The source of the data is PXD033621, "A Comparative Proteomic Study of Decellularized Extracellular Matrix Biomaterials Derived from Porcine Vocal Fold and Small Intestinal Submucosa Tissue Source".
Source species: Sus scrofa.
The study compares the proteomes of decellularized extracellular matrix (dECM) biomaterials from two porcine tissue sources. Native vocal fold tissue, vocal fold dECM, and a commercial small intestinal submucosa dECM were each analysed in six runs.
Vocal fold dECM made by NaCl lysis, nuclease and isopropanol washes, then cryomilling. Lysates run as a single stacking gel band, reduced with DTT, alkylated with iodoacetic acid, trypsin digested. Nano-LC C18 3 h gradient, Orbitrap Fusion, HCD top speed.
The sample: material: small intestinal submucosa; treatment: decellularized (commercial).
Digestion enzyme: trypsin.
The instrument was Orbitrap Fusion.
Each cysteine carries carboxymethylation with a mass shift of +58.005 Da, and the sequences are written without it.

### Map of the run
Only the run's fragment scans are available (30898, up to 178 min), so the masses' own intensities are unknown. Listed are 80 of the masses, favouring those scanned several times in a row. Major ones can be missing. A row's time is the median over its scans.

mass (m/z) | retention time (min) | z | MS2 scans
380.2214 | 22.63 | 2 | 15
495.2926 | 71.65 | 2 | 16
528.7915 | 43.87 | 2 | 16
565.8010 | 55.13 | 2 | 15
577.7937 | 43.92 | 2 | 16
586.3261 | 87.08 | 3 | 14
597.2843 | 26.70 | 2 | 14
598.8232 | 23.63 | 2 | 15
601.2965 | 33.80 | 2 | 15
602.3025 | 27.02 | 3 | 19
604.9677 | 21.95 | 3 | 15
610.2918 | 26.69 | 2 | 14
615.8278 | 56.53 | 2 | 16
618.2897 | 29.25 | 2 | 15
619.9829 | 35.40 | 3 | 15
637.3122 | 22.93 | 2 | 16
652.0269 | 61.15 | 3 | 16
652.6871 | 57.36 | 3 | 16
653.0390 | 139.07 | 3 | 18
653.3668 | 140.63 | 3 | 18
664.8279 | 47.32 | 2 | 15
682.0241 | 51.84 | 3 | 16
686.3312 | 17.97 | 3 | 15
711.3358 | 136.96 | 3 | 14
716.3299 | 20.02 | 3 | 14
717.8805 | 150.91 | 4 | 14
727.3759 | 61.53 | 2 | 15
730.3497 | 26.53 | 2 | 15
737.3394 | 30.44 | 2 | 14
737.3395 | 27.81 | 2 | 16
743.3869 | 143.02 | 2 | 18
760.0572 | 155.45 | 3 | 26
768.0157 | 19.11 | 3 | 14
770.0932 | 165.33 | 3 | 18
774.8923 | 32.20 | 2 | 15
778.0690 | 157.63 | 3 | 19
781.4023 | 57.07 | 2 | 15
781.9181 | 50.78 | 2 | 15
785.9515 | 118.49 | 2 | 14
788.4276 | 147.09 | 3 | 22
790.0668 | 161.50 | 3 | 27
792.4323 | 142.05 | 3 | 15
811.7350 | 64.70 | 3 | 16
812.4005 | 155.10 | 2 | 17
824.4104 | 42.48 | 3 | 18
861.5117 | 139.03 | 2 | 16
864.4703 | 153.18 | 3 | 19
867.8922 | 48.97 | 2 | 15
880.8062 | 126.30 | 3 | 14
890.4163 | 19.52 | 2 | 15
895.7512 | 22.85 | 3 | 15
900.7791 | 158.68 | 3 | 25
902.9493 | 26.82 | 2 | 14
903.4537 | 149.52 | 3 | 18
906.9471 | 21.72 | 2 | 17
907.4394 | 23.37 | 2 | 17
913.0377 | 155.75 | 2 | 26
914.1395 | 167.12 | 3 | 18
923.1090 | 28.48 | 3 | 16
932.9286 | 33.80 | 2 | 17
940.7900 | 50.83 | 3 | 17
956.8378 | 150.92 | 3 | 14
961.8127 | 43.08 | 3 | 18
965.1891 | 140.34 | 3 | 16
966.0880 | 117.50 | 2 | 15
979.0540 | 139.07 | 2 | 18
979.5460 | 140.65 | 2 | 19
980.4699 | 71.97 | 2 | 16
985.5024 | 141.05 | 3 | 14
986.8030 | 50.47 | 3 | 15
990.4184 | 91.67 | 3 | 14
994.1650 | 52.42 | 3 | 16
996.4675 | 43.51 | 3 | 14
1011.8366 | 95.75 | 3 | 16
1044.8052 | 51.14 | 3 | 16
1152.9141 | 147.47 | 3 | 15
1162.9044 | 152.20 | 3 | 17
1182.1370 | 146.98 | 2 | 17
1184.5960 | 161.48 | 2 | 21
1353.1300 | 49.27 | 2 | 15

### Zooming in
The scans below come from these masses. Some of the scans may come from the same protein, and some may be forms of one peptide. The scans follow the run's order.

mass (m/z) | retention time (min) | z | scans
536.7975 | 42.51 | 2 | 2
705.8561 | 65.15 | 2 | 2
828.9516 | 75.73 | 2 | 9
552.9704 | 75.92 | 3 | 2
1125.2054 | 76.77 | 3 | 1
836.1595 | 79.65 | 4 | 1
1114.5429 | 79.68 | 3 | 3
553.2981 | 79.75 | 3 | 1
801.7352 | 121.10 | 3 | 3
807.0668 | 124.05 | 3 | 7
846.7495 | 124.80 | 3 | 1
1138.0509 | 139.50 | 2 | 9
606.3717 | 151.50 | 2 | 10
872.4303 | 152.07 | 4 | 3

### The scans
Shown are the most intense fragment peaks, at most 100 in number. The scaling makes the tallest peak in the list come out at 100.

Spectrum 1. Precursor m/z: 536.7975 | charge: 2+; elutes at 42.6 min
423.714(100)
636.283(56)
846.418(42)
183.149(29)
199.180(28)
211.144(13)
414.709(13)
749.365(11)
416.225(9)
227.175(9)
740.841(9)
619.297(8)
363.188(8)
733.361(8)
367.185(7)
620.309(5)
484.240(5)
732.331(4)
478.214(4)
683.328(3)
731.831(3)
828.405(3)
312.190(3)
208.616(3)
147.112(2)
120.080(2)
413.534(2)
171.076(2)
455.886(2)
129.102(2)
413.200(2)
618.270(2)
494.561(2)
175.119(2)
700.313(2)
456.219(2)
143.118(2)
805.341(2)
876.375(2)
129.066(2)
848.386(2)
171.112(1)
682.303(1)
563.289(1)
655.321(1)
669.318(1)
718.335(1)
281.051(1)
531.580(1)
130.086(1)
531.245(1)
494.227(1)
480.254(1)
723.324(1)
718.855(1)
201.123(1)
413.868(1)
Sequences that fit:
1) LLPITGN(+0.98)SEK (very high)
Protein: Collagen alpha-5(VI) chain (COL6A5, A0A8D1H7U8)
Fragment assignments: 129.102 (y1-H2O+); 130.086 (y1-NH3+); 147.112 (y1+); 183.149 (internal-LP-CO); 199.180 (a2+); 211.144 (internal-LP); 227.175 (b2+); 312.190 (internal-PIT); 363.188 (y3+); 414.709 (y8-H2O++); 423.714 (y8++); 478.214 (y4+); 480.254 (y9++); 484.240 (internal-PITGN(+0.98)); 618.270 (y6-H2O+); 636.283 (y6+); 749.365 (y7+); 828.405 (y8-H2O+); 846.418 (y8+)

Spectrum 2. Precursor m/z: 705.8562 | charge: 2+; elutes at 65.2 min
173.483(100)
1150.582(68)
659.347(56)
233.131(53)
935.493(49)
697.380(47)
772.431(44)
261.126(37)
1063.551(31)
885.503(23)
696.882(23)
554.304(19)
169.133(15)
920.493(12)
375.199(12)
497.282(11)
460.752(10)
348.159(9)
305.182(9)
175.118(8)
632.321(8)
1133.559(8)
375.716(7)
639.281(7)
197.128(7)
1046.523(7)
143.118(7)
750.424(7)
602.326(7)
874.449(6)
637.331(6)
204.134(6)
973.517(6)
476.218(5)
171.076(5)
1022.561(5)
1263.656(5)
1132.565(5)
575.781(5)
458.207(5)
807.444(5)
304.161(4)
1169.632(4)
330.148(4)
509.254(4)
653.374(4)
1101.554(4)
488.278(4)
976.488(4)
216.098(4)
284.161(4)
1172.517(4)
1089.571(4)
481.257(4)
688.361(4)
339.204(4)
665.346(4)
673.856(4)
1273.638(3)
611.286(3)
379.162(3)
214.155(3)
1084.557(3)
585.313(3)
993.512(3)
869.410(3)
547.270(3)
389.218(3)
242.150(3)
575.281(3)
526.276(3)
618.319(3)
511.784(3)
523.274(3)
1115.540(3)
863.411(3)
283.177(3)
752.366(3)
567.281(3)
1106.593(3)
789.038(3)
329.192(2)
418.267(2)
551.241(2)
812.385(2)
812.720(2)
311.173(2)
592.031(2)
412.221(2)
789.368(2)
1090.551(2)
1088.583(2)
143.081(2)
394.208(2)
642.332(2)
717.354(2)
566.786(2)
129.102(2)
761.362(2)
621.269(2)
Sequences that fit:
1) M(+15.99)LSQYLGNIAER (very high)
Protein: Collagen alpha-5(VI) chain (COL6A5, A0A8D1H7U8)
Fragment assignments: 175.118 (y1+); 197.128 (b2-CH4SO+); 216.098 (internal-SQ); 233.131 (a2+); 261.126 (b2+); 284.161 (b3-CH4SO+); 304.161 (y2+); 330.148 (b3-H2O+); 348.159 (b3+); 375.199 (y3+); 379.162 (internal-SQY); 412.221 (b4-CH4SO+); 458.207 (b4-H2O+); 476.218 (b4+); 488.278 (y4+); 523.274 (y9-H2O++); 566.786 (y10-H2O++); 567.281 (y10-NH3++); 575.281 (b5-CH4SO+); 602.326 (y5+); 611.286 (a5+); 621.269 (b5-H2O+); 639.281 (b5+); 659.347 (y6+); 673.856 (p-CH4SO++); 688.361 (b6-CH4SO+); 752.366 (b6+); 772.431 (y7+); 935.493 (y8+); 1046.523 (y9-NH3+); 1063.551 (y9+); 1132.565 (y10-H2O+); 1133.559 (y10-NH3+); 1150.582 (y10+)

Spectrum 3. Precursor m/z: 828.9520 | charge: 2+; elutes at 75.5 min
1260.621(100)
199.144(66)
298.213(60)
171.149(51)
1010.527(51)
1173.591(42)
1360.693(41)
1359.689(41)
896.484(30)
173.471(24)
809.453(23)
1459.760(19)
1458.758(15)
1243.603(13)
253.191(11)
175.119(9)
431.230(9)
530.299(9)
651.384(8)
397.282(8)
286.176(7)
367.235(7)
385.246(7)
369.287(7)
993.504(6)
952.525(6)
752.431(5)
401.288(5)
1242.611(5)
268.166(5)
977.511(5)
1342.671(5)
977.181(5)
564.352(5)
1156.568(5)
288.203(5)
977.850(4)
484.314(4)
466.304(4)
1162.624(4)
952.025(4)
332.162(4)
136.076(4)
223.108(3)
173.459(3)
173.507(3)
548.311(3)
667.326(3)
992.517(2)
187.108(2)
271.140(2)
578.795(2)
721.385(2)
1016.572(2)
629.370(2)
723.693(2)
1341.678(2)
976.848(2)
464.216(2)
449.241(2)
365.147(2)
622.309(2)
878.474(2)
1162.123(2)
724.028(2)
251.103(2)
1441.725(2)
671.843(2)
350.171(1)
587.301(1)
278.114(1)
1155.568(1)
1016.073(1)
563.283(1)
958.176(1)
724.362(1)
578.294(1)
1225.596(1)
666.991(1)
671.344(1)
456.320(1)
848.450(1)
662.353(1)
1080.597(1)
Sequences that fit:
1) VVVVSYNSGTSYLIR (very high)
Protein: Collagen alpha-5(VI) chain (COL6A5, A0A8D1H7U8)
Fragment assignments: 136.076 (Y immonium); 171.149 (a2+); 175.119 (y1+); 187.108 (internal-VS); 199.144 (b2+); 223.108 (internal-SY-CO); 251.103 (internal-SY); 268.166 (internal-VVS-H2O); 278.114 (internal-YN); 286.176 (internal-VVS); 288.203 (y2+); 298.213 (b3+); 332.162 (internal-VSY-H2O); 350.171 (internal-VSY); 365.147 (internal-SYN); 369.287 (a4+); 385.246 (internal-VVVS); 397.282 (b4+); 401.288 (y3+); 449.241 (internal-VVSY); 456.320 (a5+); 464.216 (internal-VSYN); 466.304 (b5-H2O+); 484.314 (b5+); 564.352 (y4+); 578.294 (y10-H2O++); 587.301 (y10++); 629.370 (b6-H2O+); 651.384 (y5+); 671.344 (y12-H2O++); 671.843 (y12-NH3++); 752.431 (y6+); 809.453 (y7+); 848.450 (b8+); 878.474 (y8-H2O+); 896.484 (y8+); 992.517 (y9-H2O+); 993.504 (y9-NH3+); 1010.527 (y9+); 1156.568 (y10-NH3+); 1173.591 (y10+); 1242.611 (y11-H2O+); 1243.603 (y11-NH3+); 1260.621 (y11+); 1341.678 (y12-H2O+); 1342.671 (y12-NH3+); 1359.689 (y12+); 1360.693 (y12+ iso1); 1441.725 (y13-NH3+); 1458.758 (y13+); 1459.760 (y13+ iso1)

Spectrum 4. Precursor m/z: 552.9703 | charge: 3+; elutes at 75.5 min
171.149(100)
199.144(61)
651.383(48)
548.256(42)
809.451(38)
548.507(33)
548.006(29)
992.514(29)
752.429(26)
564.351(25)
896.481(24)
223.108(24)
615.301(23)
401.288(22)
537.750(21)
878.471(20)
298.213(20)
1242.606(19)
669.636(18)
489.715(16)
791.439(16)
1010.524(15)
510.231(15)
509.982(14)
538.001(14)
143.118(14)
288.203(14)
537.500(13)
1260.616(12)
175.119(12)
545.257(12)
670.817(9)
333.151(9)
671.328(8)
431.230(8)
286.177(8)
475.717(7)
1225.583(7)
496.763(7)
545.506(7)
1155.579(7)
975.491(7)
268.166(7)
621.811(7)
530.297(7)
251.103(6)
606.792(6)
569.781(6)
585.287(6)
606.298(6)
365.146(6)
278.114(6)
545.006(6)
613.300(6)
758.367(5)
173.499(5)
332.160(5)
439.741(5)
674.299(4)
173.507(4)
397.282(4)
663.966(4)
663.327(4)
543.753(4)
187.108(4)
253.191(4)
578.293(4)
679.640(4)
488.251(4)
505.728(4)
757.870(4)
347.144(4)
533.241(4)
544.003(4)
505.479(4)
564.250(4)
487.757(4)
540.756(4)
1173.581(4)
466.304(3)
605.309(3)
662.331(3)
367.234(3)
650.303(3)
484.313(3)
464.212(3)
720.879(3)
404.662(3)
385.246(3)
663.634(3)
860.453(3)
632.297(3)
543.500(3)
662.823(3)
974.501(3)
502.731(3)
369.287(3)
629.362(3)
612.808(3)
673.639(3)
Same neutral mass as scan 3, at another charge and at about the same time. Shared peaks include scan 3's y4+, y5+, y6+, y7+, y8+, y9+, y10+ and y11+.
Sequences that fit:
1) VVVVSYNSGTSYLIR (very high)
Protein: Collagen alpha-5(VI) chain (COL6A5, A0A8D1H7U8)
Fragment assignments: 171.149 (a2+); 175.119 (y1+); 187.108 (internal-VS); 199.144 (b2+); 223.108 (internal-SY-CO); 251.103 (internal-SY); 268.166 (internal-VVS-H2O); 278.114 (internal-YN); 286.177 (internal-VVS); 288.203 (y2+); 298.213 (b3+); 365.146 (internal-SYN); 369.287 (a4+); 385.246 (internal-VVVS); 397.282 (b4+); 401.288 (y3+); 439.741 (y8-H2O++); 464.212 (internal-VSYN); 466.304 (b5-H2O+); 484.313 (b5+); 496.763 (y9-H2O++); 564.351 (y4+); 578.293 (y10-H2O++); 621.811 (y11-H2O++); 629.362 (b6-H2O+); 651.383 (y5+); 720.879 (y13-H2O++); 752.429 (y6+); 791.439 (y7-H2O+); 809.451 (y7+); 878.471 (y8-H2O+); 896.481 (y8+); 992.514 (y9-H2O+); 1010.524 (y9+); 1155.579 (y10-H2O+); 1173.581 (y10+); 1242.606 (y11-H2O+); 1260.616 (y11+)

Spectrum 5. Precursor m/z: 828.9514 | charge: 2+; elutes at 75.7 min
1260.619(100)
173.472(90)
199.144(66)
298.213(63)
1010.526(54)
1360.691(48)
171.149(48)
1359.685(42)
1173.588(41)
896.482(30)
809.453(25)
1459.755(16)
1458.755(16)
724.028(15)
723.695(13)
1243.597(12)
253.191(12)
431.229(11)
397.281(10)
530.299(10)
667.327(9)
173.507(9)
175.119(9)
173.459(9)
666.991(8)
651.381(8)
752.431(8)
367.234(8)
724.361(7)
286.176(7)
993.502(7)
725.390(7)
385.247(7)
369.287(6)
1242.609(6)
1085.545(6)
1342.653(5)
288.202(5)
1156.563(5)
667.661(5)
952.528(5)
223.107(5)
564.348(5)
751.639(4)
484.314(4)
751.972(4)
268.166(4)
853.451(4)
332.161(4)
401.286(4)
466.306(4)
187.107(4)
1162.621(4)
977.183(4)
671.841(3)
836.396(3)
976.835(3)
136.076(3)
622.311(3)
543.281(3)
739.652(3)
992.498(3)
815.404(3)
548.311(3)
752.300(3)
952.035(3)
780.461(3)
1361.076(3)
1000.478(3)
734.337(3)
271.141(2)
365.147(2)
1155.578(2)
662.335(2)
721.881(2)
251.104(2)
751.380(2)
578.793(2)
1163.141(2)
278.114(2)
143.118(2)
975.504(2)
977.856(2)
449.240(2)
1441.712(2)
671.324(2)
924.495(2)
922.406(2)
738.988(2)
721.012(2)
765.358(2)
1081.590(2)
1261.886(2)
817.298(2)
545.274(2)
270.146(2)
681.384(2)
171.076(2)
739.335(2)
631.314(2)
Same neutral mass as scan 4, at another charge and at about the same time. Recurring here: scan 4's y4+, y5+, y6+, y7+, y8+, y9+, y10+ and y11+.
Sequences that fit:
1) VVVVSYNSGTSYLIR (very high)
Protein: Collagen alpha-5(VI) chain (COL6A5, A0A8D1H7U8)
Fragment assignments: 136.076 (Y immonium); 171.149 (a2+); 175.119 (y1+); 187.107 (internal-VS); 199.144 (b2+); 223.107 (internal-SY-CO); 251.104 (internal-SY); 268.166 (internal-VVS-H2O); 278.114 (internal-YN); 286.176 (internal-VVS); 288.202 (y2+); 298.213 (b3+); 365.147 (internal-SYN); 369.287 (a4+); 397.281 (b4+); 401.286 (y3+); 449.240 (internal-VVSY); 466.306 (b5-H2O+); 484.314 (b5+); 564.348 (y4+); 651.381 (y5+); 671.841 (y12-NH3++); 752.431 (y6+); 809.453 (y7+); 896.482 (y8+); 993.502 (y9-NH3+); 1010.526 (y9+); 1155.578 (y10-H2O+); 1156.563 (y10-NH3+); 1173.588 (y10+); 1242.609 (y11-H2O+); 1243.597 (y11-NH3+); 1260.619 (y11+); 1342.653 (y12-NH3+); 1359.685 (y12+); 1360.691 (y12+ iso1); 1458.755 (y13+); 1459.755 (y13+ iso1)

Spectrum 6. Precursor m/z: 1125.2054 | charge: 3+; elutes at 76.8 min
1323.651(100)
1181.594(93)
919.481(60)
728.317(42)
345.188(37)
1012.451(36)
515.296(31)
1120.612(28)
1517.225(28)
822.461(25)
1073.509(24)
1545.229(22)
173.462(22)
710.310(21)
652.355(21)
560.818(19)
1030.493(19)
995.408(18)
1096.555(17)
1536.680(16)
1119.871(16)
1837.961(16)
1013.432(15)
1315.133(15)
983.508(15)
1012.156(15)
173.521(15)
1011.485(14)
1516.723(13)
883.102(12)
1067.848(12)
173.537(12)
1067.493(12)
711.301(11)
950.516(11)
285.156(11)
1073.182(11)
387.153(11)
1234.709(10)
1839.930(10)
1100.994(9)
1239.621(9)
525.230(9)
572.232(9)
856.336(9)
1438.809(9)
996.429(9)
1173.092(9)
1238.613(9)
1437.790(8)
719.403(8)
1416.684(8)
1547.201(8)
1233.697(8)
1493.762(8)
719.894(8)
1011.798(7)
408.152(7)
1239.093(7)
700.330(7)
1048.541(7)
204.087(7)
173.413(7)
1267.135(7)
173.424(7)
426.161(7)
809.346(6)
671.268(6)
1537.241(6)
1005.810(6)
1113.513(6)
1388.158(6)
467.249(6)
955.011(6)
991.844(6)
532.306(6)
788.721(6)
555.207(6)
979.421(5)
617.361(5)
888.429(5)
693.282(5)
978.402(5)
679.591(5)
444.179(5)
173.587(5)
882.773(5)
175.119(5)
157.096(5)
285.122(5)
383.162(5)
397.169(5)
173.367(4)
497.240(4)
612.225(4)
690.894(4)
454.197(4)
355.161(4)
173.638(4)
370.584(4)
Sequences that fit:
1) GVQGP(+15.99)SGEP(+15.99)GNP(+15.99)GPEGAP(+15.99)GTEGFIGLQGLHGLP(+15.99)GR (moderate)
Protein: Collagen alpha-5(VI) chain (COL6A5, A0A8D1H7U8), if the peptide is right
Fragment assignments: 157.096 (b2+); 175.119 (y1+); 285.122 (internal-P(+15.99)GN); 285.156 (b3+); 345.188 (y3+); 355.161 (internal-PEGA); 387.153 (internal-P(+15.99)SGE); 397.169 (internal-P(+15.99)GPE); 454.197 (internal-P(+15.99)GPEG); 467.249 (y9-NH3++); 515.296 (y5+); 525.230 (b6-NH3+); 532.306 (y10++); 560.818 (y11++); 617.361 (y12++); 652.355 (y6+); 690.894 (y13++); 700.330 (a8+); 710.310 (b8-H2O+); 711.301 (b8-NH3+); 719.403 (y14++); 728.317 (b8+); 822.461 (y8+); 919.481 (y18++); 950.516 (y9+); 955.011 (y19++); 983.508 (y20++); 995.408 (b11-NH3+); 1012.451 (b11+); 1030.493 (y32+++); 1073.182 (y33+++); 1073.509 (y33+++ iso1); 1096.555 (y22++); 1120.612 (y11+); 1173.092 (y24-NH3++); 1181.594 (y24++); 1233.697 (y12+); 1234.709 (y12+ iso1); 1238.613 (y25++); 1267.135 (y26++); 1315.133 (y27-NH3++); 1323.651 (y27++); 1388.158 (y28++); 1416.684 (y29++); 1437.790 (y14+); 1516.723 (y31++); 1517.225 (y31++ iso1); 1536.680 (b17+); 1545.229 (y32++); 1837.961 (y18+)

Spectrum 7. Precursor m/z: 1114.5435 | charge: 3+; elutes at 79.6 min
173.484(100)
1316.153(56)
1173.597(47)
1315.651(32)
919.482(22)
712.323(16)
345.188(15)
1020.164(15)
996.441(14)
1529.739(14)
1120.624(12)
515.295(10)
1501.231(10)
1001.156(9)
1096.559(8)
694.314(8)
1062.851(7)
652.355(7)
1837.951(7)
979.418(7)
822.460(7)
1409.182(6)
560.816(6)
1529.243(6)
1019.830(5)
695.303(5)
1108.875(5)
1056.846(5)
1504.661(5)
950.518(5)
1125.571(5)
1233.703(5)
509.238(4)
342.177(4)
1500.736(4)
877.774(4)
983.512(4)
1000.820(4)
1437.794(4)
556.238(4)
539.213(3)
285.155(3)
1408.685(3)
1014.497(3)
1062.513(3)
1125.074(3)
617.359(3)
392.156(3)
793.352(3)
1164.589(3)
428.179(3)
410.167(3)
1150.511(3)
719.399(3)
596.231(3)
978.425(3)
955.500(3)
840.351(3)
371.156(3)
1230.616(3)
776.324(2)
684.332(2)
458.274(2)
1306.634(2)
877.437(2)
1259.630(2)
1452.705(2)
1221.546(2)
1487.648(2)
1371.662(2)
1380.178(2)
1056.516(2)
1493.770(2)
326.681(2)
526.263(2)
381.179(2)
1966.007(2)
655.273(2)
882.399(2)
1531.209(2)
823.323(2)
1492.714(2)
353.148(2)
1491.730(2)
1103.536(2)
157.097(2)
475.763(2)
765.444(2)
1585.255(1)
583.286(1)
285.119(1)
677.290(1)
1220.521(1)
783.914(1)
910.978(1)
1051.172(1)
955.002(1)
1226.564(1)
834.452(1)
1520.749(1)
Sequences that fit:
1) GVQGPSGEP(+15.99)GNPGPEGAP(+15.99)GTEGFIGLQGLHGLP(+15.99)GR (moderate)
Protein: Collagen alpha-5(VI) chain (COL6A5, A0A8D1H7U8), if the peptide is right
Fragment assignments: 157.097 (b2+); 285.119 (internal-P(+15.99)GN); 285.155 (b3+); 326.681 (y6++); 342.177 (b4+); 345.188 (y3+); 371.156 (internal-PSGE); 381.179 (internal-PGPE); 458.274 (y4+); 475.763 (y9++); 509.238 (b6-NH3+); 515.295 (y5+); 526.263 (b6+); 560.816 (y11++); 583.286 (b7+); 617.359 (y12++); 652.355 (y6+); 684.332 (a8+); 694.314 (b8-H2O+); 695.303 (b8-NH3+); 712.323 (b8+); 719.399 (y14++); 765.444 (y7+); 783.914 (y15++); 822.460 (y8+); 834.452 (y16++); 882.399 (b10+); 910.978 (y18-NH3++); 919.482 (y18++); 950.518 (y9+); 955.002 (y19++); 955.500 (y19++ iso1); 978.425 (b11-H2O+); 979.418 (b11-NH3+); 983.512 (y20++); 996.441 (b11+); 1019.830 (y32+++); 1020.164 (y32+++ iso1); 1062.513 (y33+++); 1062.851 (y33+++ iso1); 1096.559 (y22++); 1108.875 (p-NH3+++); 1120.624 (y11+); 1125.074 (y23++); 1125.571 (y23++ iso1); 1150.511 (b13+); 1164.589 (y24-H2O++); 1173.597 (y24++); 1230.616 (y25++); 1233.703 (y12+); 1306.634 (y27-H2O++); 1315.651 (y27++); 1316.153 (y27++ iso1); 1371.662 (y28-NH3++); 1380.178 (y28++); 1408.685 (y29++); 1409.182 (y29++ iso1); 1437.794 (y14+); 1487.648 (b17-NH3+); 1491.730 (y31-H2O++); 1500.736 (y31++); 1501.231 (y31++ iso1); 1504.661 (b17+); 1529.243 (y32++); 1529.739 (y32++ iso1); 1837.951 (y18+); 1966.007 (y20+)

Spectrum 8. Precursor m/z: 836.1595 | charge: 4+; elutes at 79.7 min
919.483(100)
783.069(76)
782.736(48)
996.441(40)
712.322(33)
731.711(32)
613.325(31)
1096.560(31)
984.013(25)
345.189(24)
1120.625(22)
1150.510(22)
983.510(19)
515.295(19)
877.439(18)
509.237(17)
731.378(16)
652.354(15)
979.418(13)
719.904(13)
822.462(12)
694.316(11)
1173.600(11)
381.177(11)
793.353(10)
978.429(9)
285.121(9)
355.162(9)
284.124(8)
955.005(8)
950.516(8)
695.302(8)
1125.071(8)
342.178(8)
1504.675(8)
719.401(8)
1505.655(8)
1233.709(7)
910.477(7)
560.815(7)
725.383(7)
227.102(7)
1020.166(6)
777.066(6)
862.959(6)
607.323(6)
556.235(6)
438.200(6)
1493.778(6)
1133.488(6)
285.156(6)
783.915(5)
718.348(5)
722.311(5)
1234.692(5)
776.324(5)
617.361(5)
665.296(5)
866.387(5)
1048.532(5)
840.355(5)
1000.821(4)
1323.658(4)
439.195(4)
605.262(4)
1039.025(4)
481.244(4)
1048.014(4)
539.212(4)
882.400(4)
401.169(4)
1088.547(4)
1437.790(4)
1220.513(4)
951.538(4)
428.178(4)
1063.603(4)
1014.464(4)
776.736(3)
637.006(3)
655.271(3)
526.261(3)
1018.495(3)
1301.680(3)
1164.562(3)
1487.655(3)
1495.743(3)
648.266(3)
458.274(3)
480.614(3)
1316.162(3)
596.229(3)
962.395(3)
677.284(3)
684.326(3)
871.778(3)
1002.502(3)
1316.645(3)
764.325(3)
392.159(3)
Sequences that fit:
1) GVQGPSGEP(+15.99)GNPGPEGAP(+15.99)GTEGFIGLQGLHGLP(+15.99)GR (moderate)
Protein: Collagen alpha-5(VI) chain (COL6A5, A0A8D1H7U8), if the peptide is right
Fragment assignments: 227.102 (internal-PE); 284.124 (internal-GPE); 285.121 (internal-P(+15.99)GN); 285.156 (b3+); 342.178 (b4+); 345.189 (y3+); 355.162 (internal-PEGA); 381.177 (internal-PGPE); 401.169 (internal-P(+15.99)GTE); 438.200 (internal-PGPEG); 439.195 (internal-P(+15.99)GNPG); 458.274 (y4+); 509.237 (b6-NH3+); 515.295 (y5+); 526.261 (b6+); 560.815 (y11++); 605.262 (internal-P(+15.99)GTEGF); 613.325 (y18+++); 617.361 (y12++); 637.006 (y19+++); 652.354 (y6+); 694.316 (b8-H2O+); 695.302 (b8-NH3+); 712.322 (b8+); 719.401 (y14++); 719.904 (y14++ iso1); 731.378 (y22+++); 731.711 (y22+++ iso1); 782.736 (y24+++); 783.069 (y24+++ iso1); 822.462 (y8+); 862.959 (y17++); 877.439 (y27+++); 882.400 (b10+); 910.477 (y18-H2O++); 919.483 (y18++); 950.516 (y9+); 955.005 (y19++); 978.429 (b11-H2O+); 979.418 (b11-NH3+); 983.510 (y20++); 984.013 (y20++ iso1); 996.441 (b11+); 1000.821 (y31+++); 1039.025 (y21-H2O++); 1063.603 (y10+); 1096.560 (y22++); 1120.625 (y11+); 1125.071 (y23++); 1133.488 (b13-NH3+); 1150.510 (b13+); 1173.600 (y24++); 1233.709 (y12+); 1437.790 (y14+); 1487.655 (b17-NH3+); 1504.675 (b17+)

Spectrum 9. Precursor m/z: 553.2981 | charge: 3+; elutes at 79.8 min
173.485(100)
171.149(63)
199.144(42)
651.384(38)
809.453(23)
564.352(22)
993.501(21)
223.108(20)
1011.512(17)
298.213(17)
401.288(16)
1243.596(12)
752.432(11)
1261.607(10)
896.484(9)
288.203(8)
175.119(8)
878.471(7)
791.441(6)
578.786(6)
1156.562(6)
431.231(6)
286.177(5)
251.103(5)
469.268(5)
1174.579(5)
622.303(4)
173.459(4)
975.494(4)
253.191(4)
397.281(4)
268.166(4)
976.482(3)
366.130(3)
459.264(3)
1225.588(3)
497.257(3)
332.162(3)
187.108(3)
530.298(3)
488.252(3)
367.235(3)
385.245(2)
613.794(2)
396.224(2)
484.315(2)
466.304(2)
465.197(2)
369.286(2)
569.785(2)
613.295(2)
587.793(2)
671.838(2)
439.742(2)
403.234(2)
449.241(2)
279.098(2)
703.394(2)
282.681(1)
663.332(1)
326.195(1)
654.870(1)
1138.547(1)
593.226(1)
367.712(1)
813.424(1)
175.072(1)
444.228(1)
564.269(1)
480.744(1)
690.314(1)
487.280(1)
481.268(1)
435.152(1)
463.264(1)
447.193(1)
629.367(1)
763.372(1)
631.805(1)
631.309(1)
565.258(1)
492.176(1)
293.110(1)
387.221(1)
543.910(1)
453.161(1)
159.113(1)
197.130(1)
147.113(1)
Relative to scan 3, this peptide measures about 0.98 Da heavier. Shared peaks include scan 3's y1+, y2+, y3+, y4+, y5+, y6+, y7+ and y8+. Moved by the same mass, divided by the ion's charge: that scan's y9+ to 1011.512, y10+ to 1174.579, y10++ to 587.793, y11+ to 1261.607.
Sequences that fit:
1) VVVVSYN(+0.98)SGTSYLIR (very high)
Protein: Collagen alpha-5(VI) chain (COL6A5, A0A8D1H7U8)
Fragment assignments: 159.113 (internal-VS-CO); 171.149 (a2+); 175.119 (y1+); 187.108 (internal-VS); 199.144 (b2+); 223.108 (internal-SY-CO); 251.103 (internal-SY); 268.166 (internal-VVS-H2O); 279.098 (internal-YN(+0.98)); 282.681 (y4++); 286.177 (internal-VVS); 288.203 (y2+); 298.213 (b3+); 326.195 (y5++); 366.130 (internal-SYN(+0.98)); 367.712 (y6-H2O++); 369.286 (a4+); 385.245 (internal-VVVS); 396.224 (y7-H2O++); 397.281 (b4+); 401.288 (y3+); 439.742 (y8-H2O++); 449.241 (internal-VVSY); 453.161 (internal-SYN(+0.98)S); 465.197 (internal-VSYN(+0.98)); 466.304 (b5-H2O+); 484.315 (b5+); 497.257 (y9-H2O++); 564.352 (y4+); 578.786 (y10-H2O++); 587.793 (y10++); 622.303 (y11-H2O++); 629.367 (b6-H2O+); 631.309 (y11++); 631.805 (y11++ iso1); 651.384 (y5+); 671.838 (y12-H2O++); 752.432 (y6+); 791.441 (y7-H2O+); 809.453 (y7+); 878.471 (y8-H2O+); 896.484 (y8+); 993.501 (y9-H2O+); 1011.512 (y9+); 1156.562 (y10-H2O+); 1174.579 (y10+); 1243.596 (y11-H2O+); 1261.607 (y11+)

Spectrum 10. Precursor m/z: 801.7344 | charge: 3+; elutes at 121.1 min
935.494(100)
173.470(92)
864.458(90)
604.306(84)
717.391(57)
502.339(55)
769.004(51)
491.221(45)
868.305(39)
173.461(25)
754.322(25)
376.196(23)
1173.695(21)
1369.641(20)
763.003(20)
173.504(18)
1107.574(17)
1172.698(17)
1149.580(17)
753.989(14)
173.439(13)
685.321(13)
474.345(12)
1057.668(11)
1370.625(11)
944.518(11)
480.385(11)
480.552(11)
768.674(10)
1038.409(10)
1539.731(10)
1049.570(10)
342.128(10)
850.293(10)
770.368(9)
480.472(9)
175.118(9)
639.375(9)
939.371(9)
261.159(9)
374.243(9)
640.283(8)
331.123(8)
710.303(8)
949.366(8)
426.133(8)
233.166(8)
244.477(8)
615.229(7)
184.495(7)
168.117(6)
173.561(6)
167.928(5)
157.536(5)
Sequences that fit:
1) KIFLPEDTYM(+15.99)DVAFLLDNSR (very high)
Protein: Collagen alpha-5(VI) chain (COL6A5, A0A8D1H7U8)
Fragment assignments: 175.118 (y1+); 233.166 (internal-IF-CO); 261.159 (internal-IF); 342.128 (internal-PED); 374.243 (internal-IFL); 376.196 (y3+); 426.133 (internal-YM(+15.99)D); 474.345 (a4+); 491.221 (y4+); 502.339 (b4+); 604.306 (y5+); 685.321 (b11++); 717.391 (y6+); 770.368 (b13++); 864.458 (y7+); 935.494 (y8+); 944.518 (b8+); 1107.574 (b9+); 1149.580 (y10+); 1369.641 (b11+); 1539.731 (b13+)

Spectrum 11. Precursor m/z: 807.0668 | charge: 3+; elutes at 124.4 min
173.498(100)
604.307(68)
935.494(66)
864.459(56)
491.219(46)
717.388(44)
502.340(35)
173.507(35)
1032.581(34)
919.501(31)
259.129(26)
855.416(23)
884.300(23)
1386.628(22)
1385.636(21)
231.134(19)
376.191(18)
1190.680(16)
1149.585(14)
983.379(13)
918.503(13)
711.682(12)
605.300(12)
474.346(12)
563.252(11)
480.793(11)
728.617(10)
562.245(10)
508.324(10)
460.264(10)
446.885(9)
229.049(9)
Sequences that fit:
1) KIFLP(+15.99)EDTYM(+15.99)DVAFLLDNSR (very low)
Protein: Collagen alpha-5(VI) chain (COL6A5, A0A8D1H7U8), if the peptide is right
Fragment assignments: 376.191 (y3+); 474.346 (a4+); 491.219 (y4+); 502.340 (b4+); 604.307 (y5+); 717.388 (y6+); 864.459 (y7+); 935.494 (y8+); 1149.585 (y10+); 1385.636 (b11+); 1386.628 (b11+ iso1)

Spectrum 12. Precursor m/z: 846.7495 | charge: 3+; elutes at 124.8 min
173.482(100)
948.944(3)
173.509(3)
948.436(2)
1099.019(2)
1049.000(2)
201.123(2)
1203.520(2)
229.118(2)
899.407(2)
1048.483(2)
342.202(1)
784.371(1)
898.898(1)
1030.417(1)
Sequences that fit:
1) DIITSIVN(+0.98)DLHIWENNCPVGAR (low)
2) DIITSIVNDLHIWENN(+0.98)CPVGAR (very low)
3) DIITSIVNDLHIWEN(+0.98)NCPVGAR (very low)
Protein: Collagen alpha-5(VI) chain (COL6A5, A0A8D1H7U8), if the peptide is right
Fragment assignments, assuming the first: 201.123 (a2+); 229.118 (b2+); 342.202 (b3+); 898.898 (y15++); 899.407 (y15++ iso1); 948.436 (y16++); 948.944 (y16++ iso1); 1099.019 (y19++); 1203.520 (y10+)

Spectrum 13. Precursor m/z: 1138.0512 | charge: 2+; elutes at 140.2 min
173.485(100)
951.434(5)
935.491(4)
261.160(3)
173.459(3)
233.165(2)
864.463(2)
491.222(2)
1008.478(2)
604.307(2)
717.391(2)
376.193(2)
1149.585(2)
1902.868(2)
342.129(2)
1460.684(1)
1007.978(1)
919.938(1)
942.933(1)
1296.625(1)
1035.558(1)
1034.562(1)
Against scan 10, the neutral mass is about 128.09 Da lighter. The peaks in common include scan 10's y3+, y4+, y5+, y6+, y7+, y8+ and y10+.
Sequences that fit:
1) IFLPEDTYM(+15.99)DVAFLLDNSR (very high)
Protein: Collagen alpha-5(VI) chain (COL6A5, A0A8D1H7U8)
Fragment assignments: 233.165 (a2+); 261.160 (b2+); 342.129 (internal-PED); 376.193 (y3+); 491.222 (y4+); 604.307 (y5+); 717.391 (y6+); 864.463 (y7+); 935.491 (y8+); 942.933 (y16-NH3++); 951.434 (y16++); 1007.978 (y17++); 1008.478 (y17++ iso1); 1034.562 (y9+); 1035.558 (y9+ iso1); 1149.585 (y10+); 1296.625 (y11+)

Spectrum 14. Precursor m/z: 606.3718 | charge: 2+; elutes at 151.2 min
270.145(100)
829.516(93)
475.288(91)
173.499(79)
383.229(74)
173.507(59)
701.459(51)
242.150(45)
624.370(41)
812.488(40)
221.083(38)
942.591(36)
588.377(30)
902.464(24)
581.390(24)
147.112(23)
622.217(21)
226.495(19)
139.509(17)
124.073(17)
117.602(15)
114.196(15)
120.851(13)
Sequences that fit:
1) (+27.99)-QLLQLLSQIK (high)
Protein: Collagen alpha-5(VI) chain (COL6A5, A0A8D1H7U8)
Fragment assignments: 147.112 (y1+); 242.150 (a2+); 270.145 (b2+); 383.229 (b3+); 475.288 (y4+); 588.377 (y5+); 624.370 (b5+); 701.459 (y6+); 812.488 (y7-NH3+); 829.516 (y7+); 942.591 (y8+)

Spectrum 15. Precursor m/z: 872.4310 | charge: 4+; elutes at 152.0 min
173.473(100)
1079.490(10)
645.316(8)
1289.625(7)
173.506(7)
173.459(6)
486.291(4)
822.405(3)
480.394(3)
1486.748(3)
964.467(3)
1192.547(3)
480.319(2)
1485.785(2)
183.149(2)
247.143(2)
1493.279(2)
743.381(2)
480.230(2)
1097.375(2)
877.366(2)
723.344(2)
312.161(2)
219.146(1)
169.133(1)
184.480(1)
Sequences that fit:
1) VFLDEAFGFDNTGTFQVLPVPLN(+0.98)GEYEPLEK (low)
Protein: Collagen alpha-5(VI) chain (COL6A5, A0A8D1H7U8), if the peptide is right
Fragment assignments: 219.146 (a2+); 247.143 (b2+); 486.291 (y4+); 645.316 (y11++); 743.381 (y13++); 822.405 (b7+); 964.467 (y8+); 1079.490 (y9+); 1289.625 (y11+)

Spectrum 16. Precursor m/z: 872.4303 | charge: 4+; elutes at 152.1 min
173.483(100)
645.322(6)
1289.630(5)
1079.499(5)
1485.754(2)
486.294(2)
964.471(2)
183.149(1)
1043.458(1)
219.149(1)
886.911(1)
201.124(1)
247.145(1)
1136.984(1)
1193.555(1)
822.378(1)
Sequences that fit:
1) VFLDEAFGFDNTGTFQVLPVPLN(+0.98)GEYEPLEK (low)
Protein: Collagen alpha-5(VI) chain (COL6A5, A0A8D1H7U8), if the peptide is right
Fragment assignments: 219.149 (a2+); 247.145 (b2+); 486.294 (y4+); 645.322 (y11++); 964.471 (y8+); 1079.499 (y9+); 1289.630 (y11+); 1485.754 (y13+)

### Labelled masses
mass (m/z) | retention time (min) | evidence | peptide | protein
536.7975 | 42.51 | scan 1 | LLPITGN(+0.98)SEK | COL6A5
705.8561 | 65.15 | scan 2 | M(+15.99)LSQYLGNIAER | COL6A5
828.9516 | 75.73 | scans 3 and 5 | VVVVSYNSGTSYLIR | COL6A5
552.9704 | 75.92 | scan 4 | VVVVSYNSGTSYLIR | COL6A5
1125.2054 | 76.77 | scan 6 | GVQGP(+15.99)SGEP(+15.99)GNP(+15.99)GPEGAP(+15.99)GTEGFIGLQGLHGLP(+15.99)GR (uncertain) | COL6A5, if the peptide is right
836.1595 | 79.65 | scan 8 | GVQGPSGEP(+15.99)GNPGPEGAP(+15.99)GTEGFIGLQGLHGLP(+15.99)GR (uncertain) | COL6A5, if the peptide is right
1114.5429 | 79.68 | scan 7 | GVQGPSGEP(+15.99)GNPGPEGAP(+15.99)GTEGFIGLQGLHGLP(+15.99)GR (uncertain) | COL6A5, if the peptide is right
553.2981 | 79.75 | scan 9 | VVVVSYN(+0.98)SGTSYLIR | COL6A5
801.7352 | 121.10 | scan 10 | KIFLPEDTYM(+15.99)DVAFLLDNSR | COL6A5
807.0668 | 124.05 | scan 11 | KIFLP(+15.99)EDTYM(+15.99)DVAFLLDNSR (only a guess) | COL6A5, if the peptide is right
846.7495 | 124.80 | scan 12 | DIITSIVN(+0.98)DLHIWENNCPVGAR (only a guess) | COL6A5, if the peptide is right
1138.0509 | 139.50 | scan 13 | IFLPEDTYM(+15.99)DVAFLLDNSR | COL6A5
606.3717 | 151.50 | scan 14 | (+27.99)-QLLQLLSQIK | COL6A5
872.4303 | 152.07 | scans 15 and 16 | VFLDEAFGFDNTGTFQVLPVPLN(+0.98)GEYEPLEK (uncertain) | COL6A5, if the peptide is right

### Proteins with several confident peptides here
- Scans 1, 2, 3, 4, 5, 9, 10, 13 and 14: 6 peptides of Collagen alpha-5(VI) chain (COL6A5, A0A8D1H7U8). These scans cover residues 1143-1152, 1366-1377, 1794-1808, 1817-1826 and 1947-1966 of its 2593 residues. Scans 6, 7, 8, 11, 12, 15 and 16 may belong here too.